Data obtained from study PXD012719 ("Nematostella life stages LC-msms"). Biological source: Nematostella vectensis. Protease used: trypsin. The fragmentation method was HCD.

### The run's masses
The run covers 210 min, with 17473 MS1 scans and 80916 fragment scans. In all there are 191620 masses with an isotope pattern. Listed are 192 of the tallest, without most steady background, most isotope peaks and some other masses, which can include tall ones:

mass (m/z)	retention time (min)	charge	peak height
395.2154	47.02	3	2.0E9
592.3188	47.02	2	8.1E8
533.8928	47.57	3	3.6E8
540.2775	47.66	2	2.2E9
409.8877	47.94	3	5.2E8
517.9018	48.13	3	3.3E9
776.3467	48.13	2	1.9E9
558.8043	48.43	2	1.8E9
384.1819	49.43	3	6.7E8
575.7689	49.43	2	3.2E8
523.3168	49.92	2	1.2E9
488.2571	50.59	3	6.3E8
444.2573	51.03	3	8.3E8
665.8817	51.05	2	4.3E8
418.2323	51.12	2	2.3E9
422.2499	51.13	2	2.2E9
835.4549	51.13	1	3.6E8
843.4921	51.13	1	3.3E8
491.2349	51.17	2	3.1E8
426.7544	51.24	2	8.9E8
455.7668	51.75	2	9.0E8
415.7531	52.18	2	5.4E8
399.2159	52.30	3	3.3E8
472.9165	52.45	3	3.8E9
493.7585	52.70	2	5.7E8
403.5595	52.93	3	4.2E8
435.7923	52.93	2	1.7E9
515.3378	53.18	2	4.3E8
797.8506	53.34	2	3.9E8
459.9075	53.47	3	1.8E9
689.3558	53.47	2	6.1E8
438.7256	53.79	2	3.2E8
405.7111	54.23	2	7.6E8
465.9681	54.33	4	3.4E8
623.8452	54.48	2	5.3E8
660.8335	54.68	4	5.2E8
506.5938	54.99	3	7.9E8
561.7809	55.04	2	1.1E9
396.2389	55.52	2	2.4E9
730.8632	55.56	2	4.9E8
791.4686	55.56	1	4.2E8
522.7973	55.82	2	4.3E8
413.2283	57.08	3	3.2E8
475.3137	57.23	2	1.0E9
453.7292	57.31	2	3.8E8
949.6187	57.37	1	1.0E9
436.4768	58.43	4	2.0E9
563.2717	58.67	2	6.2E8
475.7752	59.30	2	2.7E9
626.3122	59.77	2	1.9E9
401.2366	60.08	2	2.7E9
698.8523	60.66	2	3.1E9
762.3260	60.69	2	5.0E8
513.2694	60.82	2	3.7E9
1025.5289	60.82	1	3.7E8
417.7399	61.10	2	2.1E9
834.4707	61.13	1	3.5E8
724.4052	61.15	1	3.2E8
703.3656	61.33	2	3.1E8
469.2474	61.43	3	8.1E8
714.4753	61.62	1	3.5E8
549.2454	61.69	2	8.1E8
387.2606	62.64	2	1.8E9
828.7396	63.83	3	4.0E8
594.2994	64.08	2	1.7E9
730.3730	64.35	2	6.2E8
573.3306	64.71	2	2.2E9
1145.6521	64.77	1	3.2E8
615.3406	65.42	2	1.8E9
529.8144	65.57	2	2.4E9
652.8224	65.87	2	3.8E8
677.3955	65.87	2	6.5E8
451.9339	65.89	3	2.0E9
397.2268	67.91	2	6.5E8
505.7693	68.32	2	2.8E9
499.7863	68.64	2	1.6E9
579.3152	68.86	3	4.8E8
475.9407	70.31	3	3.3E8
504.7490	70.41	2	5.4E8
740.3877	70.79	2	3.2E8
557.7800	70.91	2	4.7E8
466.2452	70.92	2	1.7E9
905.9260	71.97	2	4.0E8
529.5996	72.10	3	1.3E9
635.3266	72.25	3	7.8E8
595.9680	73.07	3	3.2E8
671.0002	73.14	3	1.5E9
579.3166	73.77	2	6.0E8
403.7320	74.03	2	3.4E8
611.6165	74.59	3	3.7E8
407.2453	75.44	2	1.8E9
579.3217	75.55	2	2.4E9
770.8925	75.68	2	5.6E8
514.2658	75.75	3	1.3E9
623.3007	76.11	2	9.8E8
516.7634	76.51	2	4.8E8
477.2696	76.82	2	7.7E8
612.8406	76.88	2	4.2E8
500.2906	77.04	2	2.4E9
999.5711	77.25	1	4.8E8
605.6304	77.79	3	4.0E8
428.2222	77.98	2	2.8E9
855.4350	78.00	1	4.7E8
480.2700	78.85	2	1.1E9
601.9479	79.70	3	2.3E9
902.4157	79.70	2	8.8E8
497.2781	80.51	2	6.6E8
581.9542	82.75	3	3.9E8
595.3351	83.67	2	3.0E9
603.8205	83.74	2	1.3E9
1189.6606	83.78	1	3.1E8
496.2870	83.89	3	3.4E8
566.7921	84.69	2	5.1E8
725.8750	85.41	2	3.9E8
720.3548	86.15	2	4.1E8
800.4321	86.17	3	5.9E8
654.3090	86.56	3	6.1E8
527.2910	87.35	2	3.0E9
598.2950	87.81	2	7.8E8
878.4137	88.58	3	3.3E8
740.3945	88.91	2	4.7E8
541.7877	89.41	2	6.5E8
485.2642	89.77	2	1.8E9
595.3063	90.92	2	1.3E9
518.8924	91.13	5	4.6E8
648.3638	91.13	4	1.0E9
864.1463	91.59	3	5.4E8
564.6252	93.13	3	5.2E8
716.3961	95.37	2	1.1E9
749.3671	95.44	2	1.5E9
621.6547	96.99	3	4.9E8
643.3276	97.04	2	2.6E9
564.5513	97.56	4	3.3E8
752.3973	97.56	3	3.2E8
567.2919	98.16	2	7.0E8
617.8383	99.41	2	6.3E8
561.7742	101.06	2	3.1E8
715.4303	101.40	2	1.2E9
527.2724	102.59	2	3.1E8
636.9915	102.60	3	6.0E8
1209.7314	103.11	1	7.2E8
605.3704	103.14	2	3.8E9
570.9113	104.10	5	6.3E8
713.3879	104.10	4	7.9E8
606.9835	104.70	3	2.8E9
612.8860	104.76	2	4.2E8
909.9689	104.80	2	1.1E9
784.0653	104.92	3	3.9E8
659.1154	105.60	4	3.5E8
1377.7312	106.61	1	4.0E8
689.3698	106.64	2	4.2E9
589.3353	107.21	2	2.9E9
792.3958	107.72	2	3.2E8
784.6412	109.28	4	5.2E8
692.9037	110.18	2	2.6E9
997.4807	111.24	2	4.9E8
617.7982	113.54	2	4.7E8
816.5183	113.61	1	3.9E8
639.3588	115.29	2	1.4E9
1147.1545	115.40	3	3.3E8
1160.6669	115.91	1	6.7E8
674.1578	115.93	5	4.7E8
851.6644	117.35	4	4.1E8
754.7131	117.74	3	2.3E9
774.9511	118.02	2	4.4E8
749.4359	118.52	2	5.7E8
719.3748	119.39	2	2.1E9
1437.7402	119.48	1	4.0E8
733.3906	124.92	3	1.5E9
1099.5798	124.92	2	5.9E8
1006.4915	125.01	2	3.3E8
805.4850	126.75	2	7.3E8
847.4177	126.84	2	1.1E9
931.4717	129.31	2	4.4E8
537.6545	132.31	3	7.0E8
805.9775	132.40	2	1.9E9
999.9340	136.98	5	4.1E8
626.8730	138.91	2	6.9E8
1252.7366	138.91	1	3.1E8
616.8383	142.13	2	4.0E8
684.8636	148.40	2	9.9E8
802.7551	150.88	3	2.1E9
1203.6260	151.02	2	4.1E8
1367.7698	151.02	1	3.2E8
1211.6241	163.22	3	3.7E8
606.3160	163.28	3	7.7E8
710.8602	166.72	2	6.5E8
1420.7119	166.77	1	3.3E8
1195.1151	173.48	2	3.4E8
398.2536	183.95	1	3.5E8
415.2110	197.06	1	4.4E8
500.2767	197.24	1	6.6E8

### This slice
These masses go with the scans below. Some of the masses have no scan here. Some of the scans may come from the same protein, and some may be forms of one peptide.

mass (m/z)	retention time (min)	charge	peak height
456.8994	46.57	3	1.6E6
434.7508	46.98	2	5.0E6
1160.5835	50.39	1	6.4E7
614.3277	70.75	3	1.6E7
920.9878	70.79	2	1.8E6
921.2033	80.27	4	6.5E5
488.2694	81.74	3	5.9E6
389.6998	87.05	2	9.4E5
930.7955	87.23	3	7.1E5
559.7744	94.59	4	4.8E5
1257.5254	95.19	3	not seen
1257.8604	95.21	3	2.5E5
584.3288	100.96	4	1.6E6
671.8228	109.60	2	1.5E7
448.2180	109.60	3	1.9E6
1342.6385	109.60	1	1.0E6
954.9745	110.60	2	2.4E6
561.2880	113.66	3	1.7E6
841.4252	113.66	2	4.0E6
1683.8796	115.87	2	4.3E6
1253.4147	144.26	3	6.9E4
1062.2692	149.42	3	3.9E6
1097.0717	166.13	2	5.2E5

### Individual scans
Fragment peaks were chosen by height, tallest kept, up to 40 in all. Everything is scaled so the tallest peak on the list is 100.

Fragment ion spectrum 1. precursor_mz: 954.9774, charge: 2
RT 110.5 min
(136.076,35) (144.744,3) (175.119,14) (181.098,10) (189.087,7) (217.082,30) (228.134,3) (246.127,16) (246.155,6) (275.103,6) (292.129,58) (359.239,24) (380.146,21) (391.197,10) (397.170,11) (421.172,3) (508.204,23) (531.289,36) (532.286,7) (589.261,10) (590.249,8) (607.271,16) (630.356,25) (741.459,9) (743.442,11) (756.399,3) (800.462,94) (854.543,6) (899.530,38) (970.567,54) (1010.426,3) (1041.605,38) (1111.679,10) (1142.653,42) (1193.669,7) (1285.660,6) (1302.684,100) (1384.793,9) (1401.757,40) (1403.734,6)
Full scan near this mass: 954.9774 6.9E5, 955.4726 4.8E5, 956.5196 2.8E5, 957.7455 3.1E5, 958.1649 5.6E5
Fragment ions: 175.119 [y1] | 246.155 [y2] | 359.239 [y3] | 531.289 [y5] | 630.356 [y6] | 743.442 [y7] | 800.462 [y8] | 899.530 [y9] | 970.567 [y10] | 1041.605 [y11] | 1142.653 [y12] | 1302.684 [y13] | 1401.757 [y14] | 217.082 [b2] | 380.146 [b3] | 508.204 [b4] | 607.271 [b5] | 1010.426 [b9] | 1285.660 [y13-NH3] | 756.399 [y15-H2O(2+)] | 589.261 [b5-H2O] | 590.249 [b5-NH3] | 189.087 [a2] | 228.134 [internal-QV] | 292.129 [internal-YQ] | 391.197 [internal-YQV] | 421.172 [internal-EYQ] | 136.076 [imm. Y]
Proposed peptide: SEYQVC(+57.02)TAAVGLVGDIAR
Reliability: 0.99
Alternatives: none
Protein: Importin N-terminal domain-containing protein (NEMVEDRAFT_v1g182805, A7RWP4)

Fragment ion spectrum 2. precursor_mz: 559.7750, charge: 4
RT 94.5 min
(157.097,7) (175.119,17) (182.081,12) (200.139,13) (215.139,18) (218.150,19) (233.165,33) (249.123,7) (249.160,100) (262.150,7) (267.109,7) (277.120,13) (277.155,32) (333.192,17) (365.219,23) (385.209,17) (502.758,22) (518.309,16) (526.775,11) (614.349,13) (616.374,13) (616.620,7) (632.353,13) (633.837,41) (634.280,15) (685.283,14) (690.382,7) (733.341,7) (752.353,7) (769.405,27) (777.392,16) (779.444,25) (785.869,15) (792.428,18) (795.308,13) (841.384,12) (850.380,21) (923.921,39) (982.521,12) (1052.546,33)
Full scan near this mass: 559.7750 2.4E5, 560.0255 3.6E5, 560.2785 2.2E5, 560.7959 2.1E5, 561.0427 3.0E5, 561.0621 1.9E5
Fragment ions: 218.150 [y2] | 365.219 [y3] | 792.428 [y7] | 1052.546 [y9] | 526.775 [y9(2+)] | 785.869 [y13(2+)] | 923.921 [y15(2+)] | 277.155 [b2] | 200.139 [y2-H2O] | 841.384 [y14-H2O(2+)] | 249.160 [a2] | 249.123 [internal-FE-CO] | 267.109 [internal-EH] | 277.120 [internal-FE]
Proposed peptide: LYLFEDEHHPYAENIFAK
Reliability: 0.90
Alternatives: none
Protein: 39S ribosomal protein L13, mitochondrial (NEMVEDRAFT_v1g194229, A7SWD2)

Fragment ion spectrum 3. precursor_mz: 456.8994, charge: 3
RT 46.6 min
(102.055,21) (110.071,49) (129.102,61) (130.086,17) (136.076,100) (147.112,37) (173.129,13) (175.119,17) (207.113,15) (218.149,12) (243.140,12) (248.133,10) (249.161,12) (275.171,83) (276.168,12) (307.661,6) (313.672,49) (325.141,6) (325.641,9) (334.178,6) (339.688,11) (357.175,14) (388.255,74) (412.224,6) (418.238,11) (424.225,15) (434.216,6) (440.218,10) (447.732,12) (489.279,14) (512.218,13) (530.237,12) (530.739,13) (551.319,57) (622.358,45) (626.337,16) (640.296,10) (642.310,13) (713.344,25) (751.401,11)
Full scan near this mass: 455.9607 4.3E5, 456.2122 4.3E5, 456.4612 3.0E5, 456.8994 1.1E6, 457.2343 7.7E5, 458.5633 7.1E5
Fragment ions: none
Proposed peptide: unidentified

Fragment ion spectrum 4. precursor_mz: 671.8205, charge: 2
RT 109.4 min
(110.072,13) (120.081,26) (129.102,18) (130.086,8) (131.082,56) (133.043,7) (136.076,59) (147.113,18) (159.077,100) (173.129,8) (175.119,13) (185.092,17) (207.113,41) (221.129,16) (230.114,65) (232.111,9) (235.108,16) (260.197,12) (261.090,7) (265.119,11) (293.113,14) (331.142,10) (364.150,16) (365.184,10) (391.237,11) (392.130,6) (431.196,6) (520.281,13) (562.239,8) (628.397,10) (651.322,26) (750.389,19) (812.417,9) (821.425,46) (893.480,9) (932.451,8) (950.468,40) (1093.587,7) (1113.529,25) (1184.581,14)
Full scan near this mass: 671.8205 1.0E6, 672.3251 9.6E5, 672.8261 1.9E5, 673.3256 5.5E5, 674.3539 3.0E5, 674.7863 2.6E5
Fragment ions: 147.113 [y1] | 260.197 [y2] | 391.237 [y3] | 520.281 [y4] | 651.322 [y5] | 750.389 [y6] | 821.425 [y7] | 950.468 [y8] | 1113.529 [y9] | 1184.581 [y10] | 159.077 [b2] | 230.114 [b3] | 129.102 [y1-H2O] | 130.086 [y1-NH3] | 932.451 [y8-H2O] | 131.082 [a2] | 207.113 [internal-AY-CO] | 235.108 [internal-AY] | 261.090 [internal-ME] | 265.119 [internal-YE-CO] | 293.113 [internal-YE] | 364.150 [internal-AYE] | 392.130 [internal-MEM] | 431.196 [internal-EAVM] | 136.076 [imm. Y]
Proposed peptide: SAAYEAVMEMIK
Reliability: 0.99
Alternatives: none
Protein: Importin N-terminal domain-containing protein (NEMVEDRAFT_v1g182805, A7RWP4)

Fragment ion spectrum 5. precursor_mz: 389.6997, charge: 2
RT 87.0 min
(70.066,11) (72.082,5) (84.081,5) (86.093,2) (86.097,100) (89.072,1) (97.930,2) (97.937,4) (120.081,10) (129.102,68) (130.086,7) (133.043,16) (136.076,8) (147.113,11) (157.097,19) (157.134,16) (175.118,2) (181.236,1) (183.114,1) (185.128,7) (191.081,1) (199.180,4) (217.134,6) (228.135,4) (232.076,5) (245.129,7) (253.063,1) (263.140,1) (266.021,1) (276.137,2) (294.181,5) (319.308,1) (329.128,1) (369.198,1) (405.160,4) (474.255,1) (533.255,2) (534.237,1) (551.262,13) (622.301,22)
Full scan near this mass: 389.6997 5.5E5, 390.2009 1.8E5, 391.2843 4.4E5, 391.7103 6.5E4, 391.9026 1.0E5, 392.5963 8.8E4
Fragment ions: none
Proposed peptide: not identified

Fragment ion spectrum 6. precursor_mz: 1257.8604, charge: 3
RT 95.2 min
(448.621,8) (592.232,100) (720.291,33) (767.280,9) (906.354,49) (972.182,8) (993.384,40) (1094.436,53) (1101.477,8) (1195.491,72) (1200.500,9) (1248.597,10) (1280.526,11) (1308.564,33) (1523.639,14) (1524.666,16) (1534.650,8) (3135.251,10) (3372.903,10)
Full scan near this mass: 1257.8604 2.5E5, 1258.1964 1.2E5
Fragment ions: 592.232 [y4] | 720.291 [y5] | 906.354 [y7] | 993.384 [y8] | 1094.436 [y9] | 1195.491 [y10] | 1308.564 [y11] | 767.280 [b8-NH3]
Proposed peptide: GADPVDDNQMHVYNAETDSWSQLTTSGEQPC(+57.02)C(+57.02)R with an M+3 precursor
Reliability: 0.60
Alternatives: GADPVDDN(+0.98)QMHVYNAETDSWSQLTTSGEQPC(+57.02)C(+57.02)R with an M+2 precursor (0.20)
A deamidated peptide is hard to tell from a heavier isotope of the unmodified one.
Protein: Rab9 effector protein with kelch motifs (NEMVEDRAFT_v1g227966, A7RGV9), if the peptide is right

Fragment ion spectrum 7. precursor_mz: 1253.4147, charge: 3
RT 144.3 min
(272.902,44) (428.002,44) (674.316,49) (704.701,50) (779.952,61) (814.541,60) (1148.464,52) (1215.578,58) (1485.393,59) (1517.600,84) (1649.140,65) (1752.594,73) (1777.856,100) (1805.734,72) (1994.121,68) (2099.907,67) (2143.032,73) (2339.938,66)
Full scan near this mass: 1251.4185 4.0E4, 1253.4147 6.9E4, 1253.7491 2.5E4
Fragment ions: none
Proposed peptide: no confident match

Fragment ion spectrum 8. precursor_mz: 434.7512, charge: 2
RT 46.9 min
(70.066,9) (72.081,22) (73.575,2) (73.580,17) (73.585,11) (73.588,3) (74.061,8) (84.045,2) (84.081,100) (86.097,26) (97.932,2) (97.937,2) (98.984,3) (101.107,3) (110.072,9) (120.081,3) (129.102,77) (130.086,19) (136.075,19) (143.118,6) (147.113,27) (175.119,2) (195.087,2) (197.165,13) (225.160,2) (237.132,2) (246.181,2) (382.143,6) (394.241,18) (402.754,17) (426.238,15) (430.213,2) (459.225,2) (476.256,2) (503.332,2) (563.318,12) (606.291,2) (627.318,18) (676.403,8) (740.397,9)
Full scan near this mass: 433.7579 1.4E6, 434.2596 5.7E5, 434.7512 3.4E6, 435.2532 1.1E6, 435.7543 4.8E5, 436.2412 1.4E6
Fragment ions: none
Proposed peptide: no peptide assigned

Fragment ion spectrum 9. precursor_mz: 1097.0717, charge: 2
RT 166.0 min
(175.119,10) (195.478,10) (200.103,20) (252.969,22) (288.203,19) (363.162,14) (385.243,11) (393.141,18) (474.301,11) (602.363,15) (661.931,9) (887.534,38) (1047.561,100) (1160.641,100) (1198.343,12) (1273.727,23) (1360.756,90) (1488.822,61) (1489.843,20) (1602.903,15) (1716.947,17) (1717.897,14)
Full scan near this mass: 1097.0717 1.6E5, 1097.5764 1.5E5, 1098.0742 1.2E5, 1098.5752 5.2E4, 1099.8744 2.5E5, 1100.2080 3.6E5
Fragment ions: 175.119 [y1] | 288.203 [y2] | 474.301 [y4] | 602.363 [y5] | 887.534 [y8] | 1047.561 [y9] | 1160.641 [y10] | 1273.727 [y11] | 1360.756 [y12] | 1488.822 [y13] | 1716.947 [y15] | 200.103 [b2] | 363.162 [b3] | 393.141 [internal-YND]
Proposed peptide: AQYNDLQSLLC(+57.02)ATLQSVLR
Reliability: 0.99
Alternatives: none
Protein: Importin N-terminal domain-containing protein (NEMVEDRAFT_v1g182805, A7RWP4)

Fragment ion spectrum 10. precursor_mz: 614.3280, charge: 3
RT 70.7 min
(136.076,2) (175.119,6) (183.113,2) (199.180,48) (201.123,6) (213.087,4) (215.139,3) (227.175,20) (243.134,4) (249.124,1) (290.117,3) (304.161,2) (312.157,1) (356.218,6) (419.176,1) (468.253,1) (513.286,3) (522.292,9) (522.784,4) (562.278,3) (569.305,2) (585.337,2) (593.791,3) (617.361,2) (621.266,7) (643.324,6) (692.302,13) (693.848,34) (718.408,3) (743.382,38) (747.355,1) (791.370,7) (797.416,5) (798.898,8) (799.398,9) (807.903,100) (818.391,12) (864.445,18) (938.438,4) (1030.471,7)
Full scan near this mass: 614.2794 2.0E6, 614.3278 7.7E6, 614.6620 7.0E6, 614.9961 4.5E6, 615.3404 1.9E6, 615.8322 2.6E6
Fragment ions: 175.119 [y1] | 562.278 [y4] | 747.355 [y6] | 818.391 [y7] | 1030.471 [y9] | 593.791 [y10(2+)] | 643.324 [y11(2+)] | 693.848 [y12(2+)] | 743.382 [y13(2+)] | 807.903 [y14(2+)] | 864.445 [y15(2+)] | 227.175 [b2] | 356.218 [b3] | 798.898 [y14-H2O(2+)] | 199.180 [a2] | 183.113 [internal-VT-H2O] | 201.123 [internal-VT] | 213.087 [internal-PD] | 215.139 [internal-LE-CO] | 243.134 [internal-LE] | 468.253 [internal-VRPD] | 799.398 [y14-H2O(2+) M+1]
Proposed peptide: LLEVTVRPDAGQC(+57.02)NLR
Reliability: 0.99
Alternatives: none
Protein: Importin N-terminal domain-containing protein (NEMVEDRAFT_v1g182805, A7RWP4)

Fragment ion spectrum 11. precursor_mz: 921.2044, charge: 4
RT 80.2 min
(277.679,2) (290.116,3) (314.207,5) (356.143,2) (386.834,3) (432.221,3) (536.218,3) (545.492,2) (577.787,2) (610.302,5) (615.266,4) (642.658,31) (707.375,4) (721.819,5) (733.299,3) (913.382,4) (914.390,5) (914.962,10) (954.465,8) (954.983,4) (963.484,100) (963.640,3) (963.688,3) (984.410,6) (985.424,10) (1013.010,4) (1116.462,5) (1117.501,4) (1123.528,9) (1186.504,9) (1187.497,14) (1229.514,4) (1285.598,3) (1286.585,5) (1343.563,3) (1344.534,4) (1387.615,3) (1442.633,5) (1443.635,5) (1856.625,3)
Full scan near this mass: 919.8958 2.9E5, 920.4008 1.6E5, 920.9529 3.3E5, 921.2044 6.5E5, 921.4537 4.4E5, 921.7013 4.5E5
Fragment ions: 610.302 [y12(2+)] | 914.962 [y18(2+)] | 963.484 [y19(2+)] | 642.658 [y19(3+)] | 1013.010 [y20(2+)] | 314.207 [b3] | 954.465 [y19-H2O(2+)] | 954.983 [y19-NH3(2+)] | 356.143 [internal-PEE]
Proposed peptide: TIVPEEKESVEDGENVPPLNLGDDRPATSGTATSR with an M+1 precursor
Reliability: 0.50
Alternatives: TIVPEEKESVEDGEN(+0.98)VPPLNLGDDRPATSGTATSR (0.10)
A deamidated peptide is hard to tell from a heavier isotope of the unmodified one.
Protein: Rhodanese domain-containing protein (NEMVEDRAFT_v1g120322, A7SJ76), if the peptide is right

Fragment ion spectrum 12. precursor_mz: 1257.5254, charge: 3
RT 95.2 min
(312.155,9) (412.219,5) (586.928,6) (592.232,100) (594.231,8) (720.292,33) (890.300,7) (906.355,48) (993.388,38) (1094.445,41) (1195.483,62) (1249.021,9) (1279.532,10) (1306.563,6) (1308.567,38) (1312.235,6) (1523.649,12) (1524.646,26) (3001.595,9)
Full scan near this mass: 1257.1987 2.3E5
Fragment ions: 592.232 [y4] | 720.292 [y5] | 906.355 [y7] | 993.388 [y8] | 1094.445 [y9] | 1195.483 [y10] | 1308.567 [y11] | 1523.649 [y13] | 1279.532 [b12] | 312.155 [internal-DPV] | 1524.646 [y13 M+1]
Proposed peptide: GADPVDDNQMHVYNAETDSWSQLTTSGEQPC(+57.02)C(+57.02)R with an M+2 precursor
Reliability: 0.80
Alternatives: GADPVDDNQMHVYN(+0.98)AETDSWSQLTTSGEQPC(+57.02)C(+57.02)R with an M+1 precursor (0.05)
A deamidated peptide is hard to tell from a heavier isotope of the unmodified one.
Protein: Rab9 effector protein with kelch motifs (NEMVEDRAFT_v1g227966, A7RGV9)

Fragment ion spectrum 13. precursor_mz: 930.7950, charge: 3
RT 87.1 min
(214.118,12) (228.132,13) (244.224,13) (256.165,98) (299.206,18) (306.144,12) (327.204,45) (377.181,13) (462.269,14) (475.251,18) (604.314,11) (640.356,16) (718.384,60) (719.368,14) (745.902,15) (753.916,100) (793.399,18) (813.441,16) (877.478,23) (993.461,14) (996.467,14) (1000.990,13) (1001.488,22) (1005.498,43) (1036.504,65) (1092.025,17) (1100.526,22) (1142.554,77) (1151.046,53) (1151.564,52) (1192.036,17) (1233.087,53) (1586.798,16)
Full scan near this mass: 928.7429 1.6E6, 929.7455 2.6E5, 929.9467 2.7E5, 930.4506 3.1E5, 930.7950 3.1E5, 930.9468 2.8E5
Fragment ions: 475.251 [y4] | 1005.498 [y9] | 1142.554 [y10] | 793.399 [y15(2+)] | 1000.990 [y19(2+)] | 1036.504 [y20(2+)] | 1100.526 [y21(2+)] | 1151.046 [y22(2+)] | 256.165 [b3] | 327.204 [b4] | 719.368 [b7] | 1092.025 [y21-NH3(2+)] | 993.461 [b20-H2O(2+)] | 299.206 [a4] | 214.118 [internal-NV] | 228.132 [internal-VQ] | 306.144 [internal-AAY] | 1001.488 [y19(2+) M+1]
Proposed peptide: AIAAYTQAETNASAATIHSMNVVQEAK
Reliability: 0.90
Alternatives: none
Protein: Uncharacterized protein (NEMVEDRAFT_v1g88221, A7RNI7)

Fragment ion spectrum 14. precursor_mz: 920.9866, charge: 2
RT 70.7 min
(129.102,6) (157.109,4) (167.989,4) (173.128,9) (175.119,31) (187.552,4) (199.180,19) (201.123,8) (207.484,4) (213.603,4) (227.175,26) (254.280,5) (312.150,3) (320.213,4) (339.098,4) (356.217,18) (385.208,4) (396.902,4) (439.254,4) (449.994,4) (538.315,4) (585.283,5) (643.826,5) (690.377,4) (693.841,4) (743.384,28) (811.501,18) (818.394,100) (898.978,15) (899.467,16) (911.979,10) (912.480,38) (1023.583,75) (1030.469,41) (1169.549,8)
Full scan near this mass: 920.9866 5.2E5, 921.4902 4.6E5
The same neutral mass as scan 10, in a different charge state and at about the same time. Recurring here: scan 10's b2, b3, y1, y7, y9, y12(2+) and y13(2+).
Fragment ions: 175.119 [y1] | 818.394 [y7] | 1030.469 [y9] | 693.841 [y12(2+)] | 743.384 [y13(2+)] | 227.175 [b2] | 356.217 [b3] | 811.501 [b7] | 1023.583 [b9] | 157.109 [y1-H2O] | 1169.549 [y10-NH3] | 585.283 [y10-NH3(2+)] | 538.315 [b5-H2O] | 199.180 [a2] | 911.979 [parent-H2O(2+)] | 912.480 [parent-NH3(2+)] | 173.128 [internal-VT-CO] | 201.123 [internal-VT]
Proposed peptide: LLEVTVRPDAGQC(+57.02)NLR
Reliability: 0.90
Alternatives: none
Protein: Importin N-terminal domain-containing protein (NEMVEDRAFT_v1g182805, A7RWP4)

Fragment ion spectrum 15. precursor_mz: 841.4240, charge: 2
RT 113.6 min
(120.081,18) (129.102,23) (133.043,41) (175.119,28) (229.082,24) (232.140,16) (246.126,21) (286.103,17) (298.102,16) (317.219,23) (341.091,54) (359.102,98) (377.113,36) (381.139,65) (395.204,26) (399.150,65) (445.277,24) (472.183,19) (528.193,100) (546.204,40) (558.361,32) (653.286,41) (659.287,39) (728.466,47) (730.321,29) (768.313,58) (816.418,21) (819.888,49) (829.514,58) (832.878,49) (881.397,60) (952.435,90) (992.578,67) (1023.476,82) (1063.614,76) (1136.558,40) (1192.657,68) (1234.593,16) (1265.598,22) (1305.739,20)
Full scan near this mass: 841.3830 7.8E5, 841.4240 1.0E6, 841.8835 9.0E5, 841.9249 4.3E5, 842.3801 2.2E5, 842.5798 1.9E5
Fragment ions: 317.219 [y3] | 445.277 [y4] | 558.361 [y5] | 728.466 [y7] | 829.514 [y8] | 992.578 [y9] | 1063.614 [y10] | 1192.657 [y11] | 1305.739 [y12] | 377.113 [b3] | 129.102 [y1-H2O] | 359.102 [b3-H2O] | 472.183 [b4-H2O] | 133.043 [imm. C(cam)]
Proposed peptide: ESC(+57.02)LEAYTGIIQGLK
Reliability: 0.99
Alternatives: none
Protein: Importin N-terminal domain-containing protein (NEMVEDRAFT_v1g182805, A7RWP4)

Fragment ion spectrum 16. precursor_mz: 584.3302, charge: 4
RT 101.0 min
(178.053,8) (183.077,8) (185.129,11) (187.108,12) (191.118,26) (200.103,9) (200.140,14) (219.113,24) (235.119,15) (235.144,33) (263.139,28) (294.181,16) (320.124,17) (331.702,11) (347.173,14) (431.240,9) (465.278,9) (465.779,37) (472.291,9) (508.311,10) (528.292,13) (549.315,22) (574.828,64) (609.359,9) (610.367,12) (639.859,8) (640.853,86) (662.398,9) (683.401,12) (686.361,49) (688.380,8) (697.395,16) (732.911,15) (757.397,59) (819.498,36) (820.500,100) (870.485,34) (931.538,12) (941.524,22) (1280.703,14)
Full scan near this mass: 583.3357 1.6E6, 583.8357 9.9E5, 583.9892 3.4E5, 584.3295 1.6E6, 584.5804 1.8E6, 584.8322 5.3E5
Fragment ions: 294.181 [y2] | 431.240 [y3] | 528.292 [y4] | 686.361 [y6] | 757.397 [y7] | 870.485 [y8] | 941.524 [y9] | 187.108 [b2] | 549.315 [b5] | 662.398 [b6] | 331.702 [b6(2+)] | 1280.703 [b12] | 640.853 [b12(2+)] | 697.395 [b13(2+)] | 732.911 [b14(2+)] | 472.291 [b9-H2O(2+)] | 574.828 [b11-NH3(2+)] | 185.129 [internal-IA] | 235.119 [internal-PH] | 320.124 [internal-FGD]
Proposed peptide: SVKPHILSVFGDIALATGPHFK
Reliability: 0.99
Alternatives: none
Protein: Importin N-terminal domain-containing protein (NEMVEDRAFT_v1g182805, A7RWP4)

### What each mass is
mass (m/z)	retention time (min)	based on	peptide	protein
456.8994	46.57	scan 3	unassigned	-
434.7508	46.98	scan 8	unassigned	-
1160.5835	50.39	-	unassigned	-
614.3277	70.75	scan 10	LLEVTVRPDAGQC(+57.02)NLR	Importin N-terminal domain-containing protein (A7RWP4)
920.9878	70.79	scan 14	LLEVTVRPDAGQC(+57.02)NLR	Importin N-terminal domain-containing protein (A7RWP4)
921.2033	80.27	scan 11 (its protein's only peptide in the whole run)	TIVPEEKESVEDGENVPPLNLGDDRPATSGTATSR with an M+1 precursor (uncertain)	Rhodanese domain-containing protein (A7SJ76), if the peptide is right (rests on one peptide)
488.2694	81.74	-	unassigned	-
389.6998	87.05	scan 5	unassigned	-
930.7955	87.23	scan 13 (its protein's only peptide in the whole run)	AIAAYTQAETNASAATIHSMNVVQEAK	Uncharacterized protein (A7RNI7) (rests on one peptide)
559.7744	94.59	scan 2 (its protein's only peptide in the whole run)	LYLFEDEHHPYAENIFAK	39S ribosomal protein L13, mitochondrial (A7SWD2) (rests on one peptide)
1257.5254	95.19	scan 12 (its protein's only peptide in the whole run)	GADPVDDNQMHVYNAETDSWSQLTTSGEQPC(+57.02)C(+57.02)R with an M+2 precursor (uncertain)	Rab9 effector protein with kelch motifs (A7RGV9) (rests on one peptide)
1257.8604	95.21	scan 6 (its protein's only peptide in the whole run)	GADPVDDNQMHVYNAETDSWSQLTTSGEQPC(+57.02)C(+57.02)R with an M+3 precursor (uncertain)	Rab9 effector protein with kelch motifs (A7RGV9), if the peptide is right (rests on one peptide)
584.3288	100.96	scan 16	SVKPHILSVFGDIALATGPHFK	Importin N-terminal domain-containing protein (A7RWP4)
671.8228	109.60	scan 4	SAAYEAVMEMIK	Importin N-terminal domain-containing protein (A7RWP4)
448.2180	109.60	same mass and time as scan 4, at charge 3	SAAYEAVMEMIK	Importin N-terminal domain-containing protein (A7RWP4)
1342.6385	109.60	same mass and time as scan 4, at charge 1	SAAYEAVMEMIK	Importin N-terminal domain-containing protein (A7RWP4)
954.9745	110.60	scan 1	SEYQVC(+57.02)TAAVGLVGDIAR	Importin N-terminal domain-containing protein (A7RWP4)
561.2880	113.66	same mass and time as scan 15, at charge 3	ESC(+57.02)LEAYTGIIQGLK	Importin N-terminal domain-containing protein (A7RWP4)
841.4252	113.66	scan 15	ESC(+57.02)LEAYTGIIQGLK	Importin N-terminal domain-containing protein (A7RWP4)
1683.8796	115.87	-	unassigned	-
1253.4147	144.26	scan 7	unassigned	-
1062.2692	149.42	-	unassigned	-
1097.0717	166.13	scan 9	AQYNDLQSLLC(+57.02)ATLQSVLR	Importin N-terminal domain-containing protein (A7RWP4)

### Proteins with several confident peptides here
- Scans 1, 4, 9, 10, 14, 15 and 16: 6 peptides of Importin N-terminal domain-containing protein (NEMVEDRAFT_v1g182805, A7RWP4). These scans cover residues 509-536, 573-591, 662-679, 708-729 and 763-777 of its 875 residues.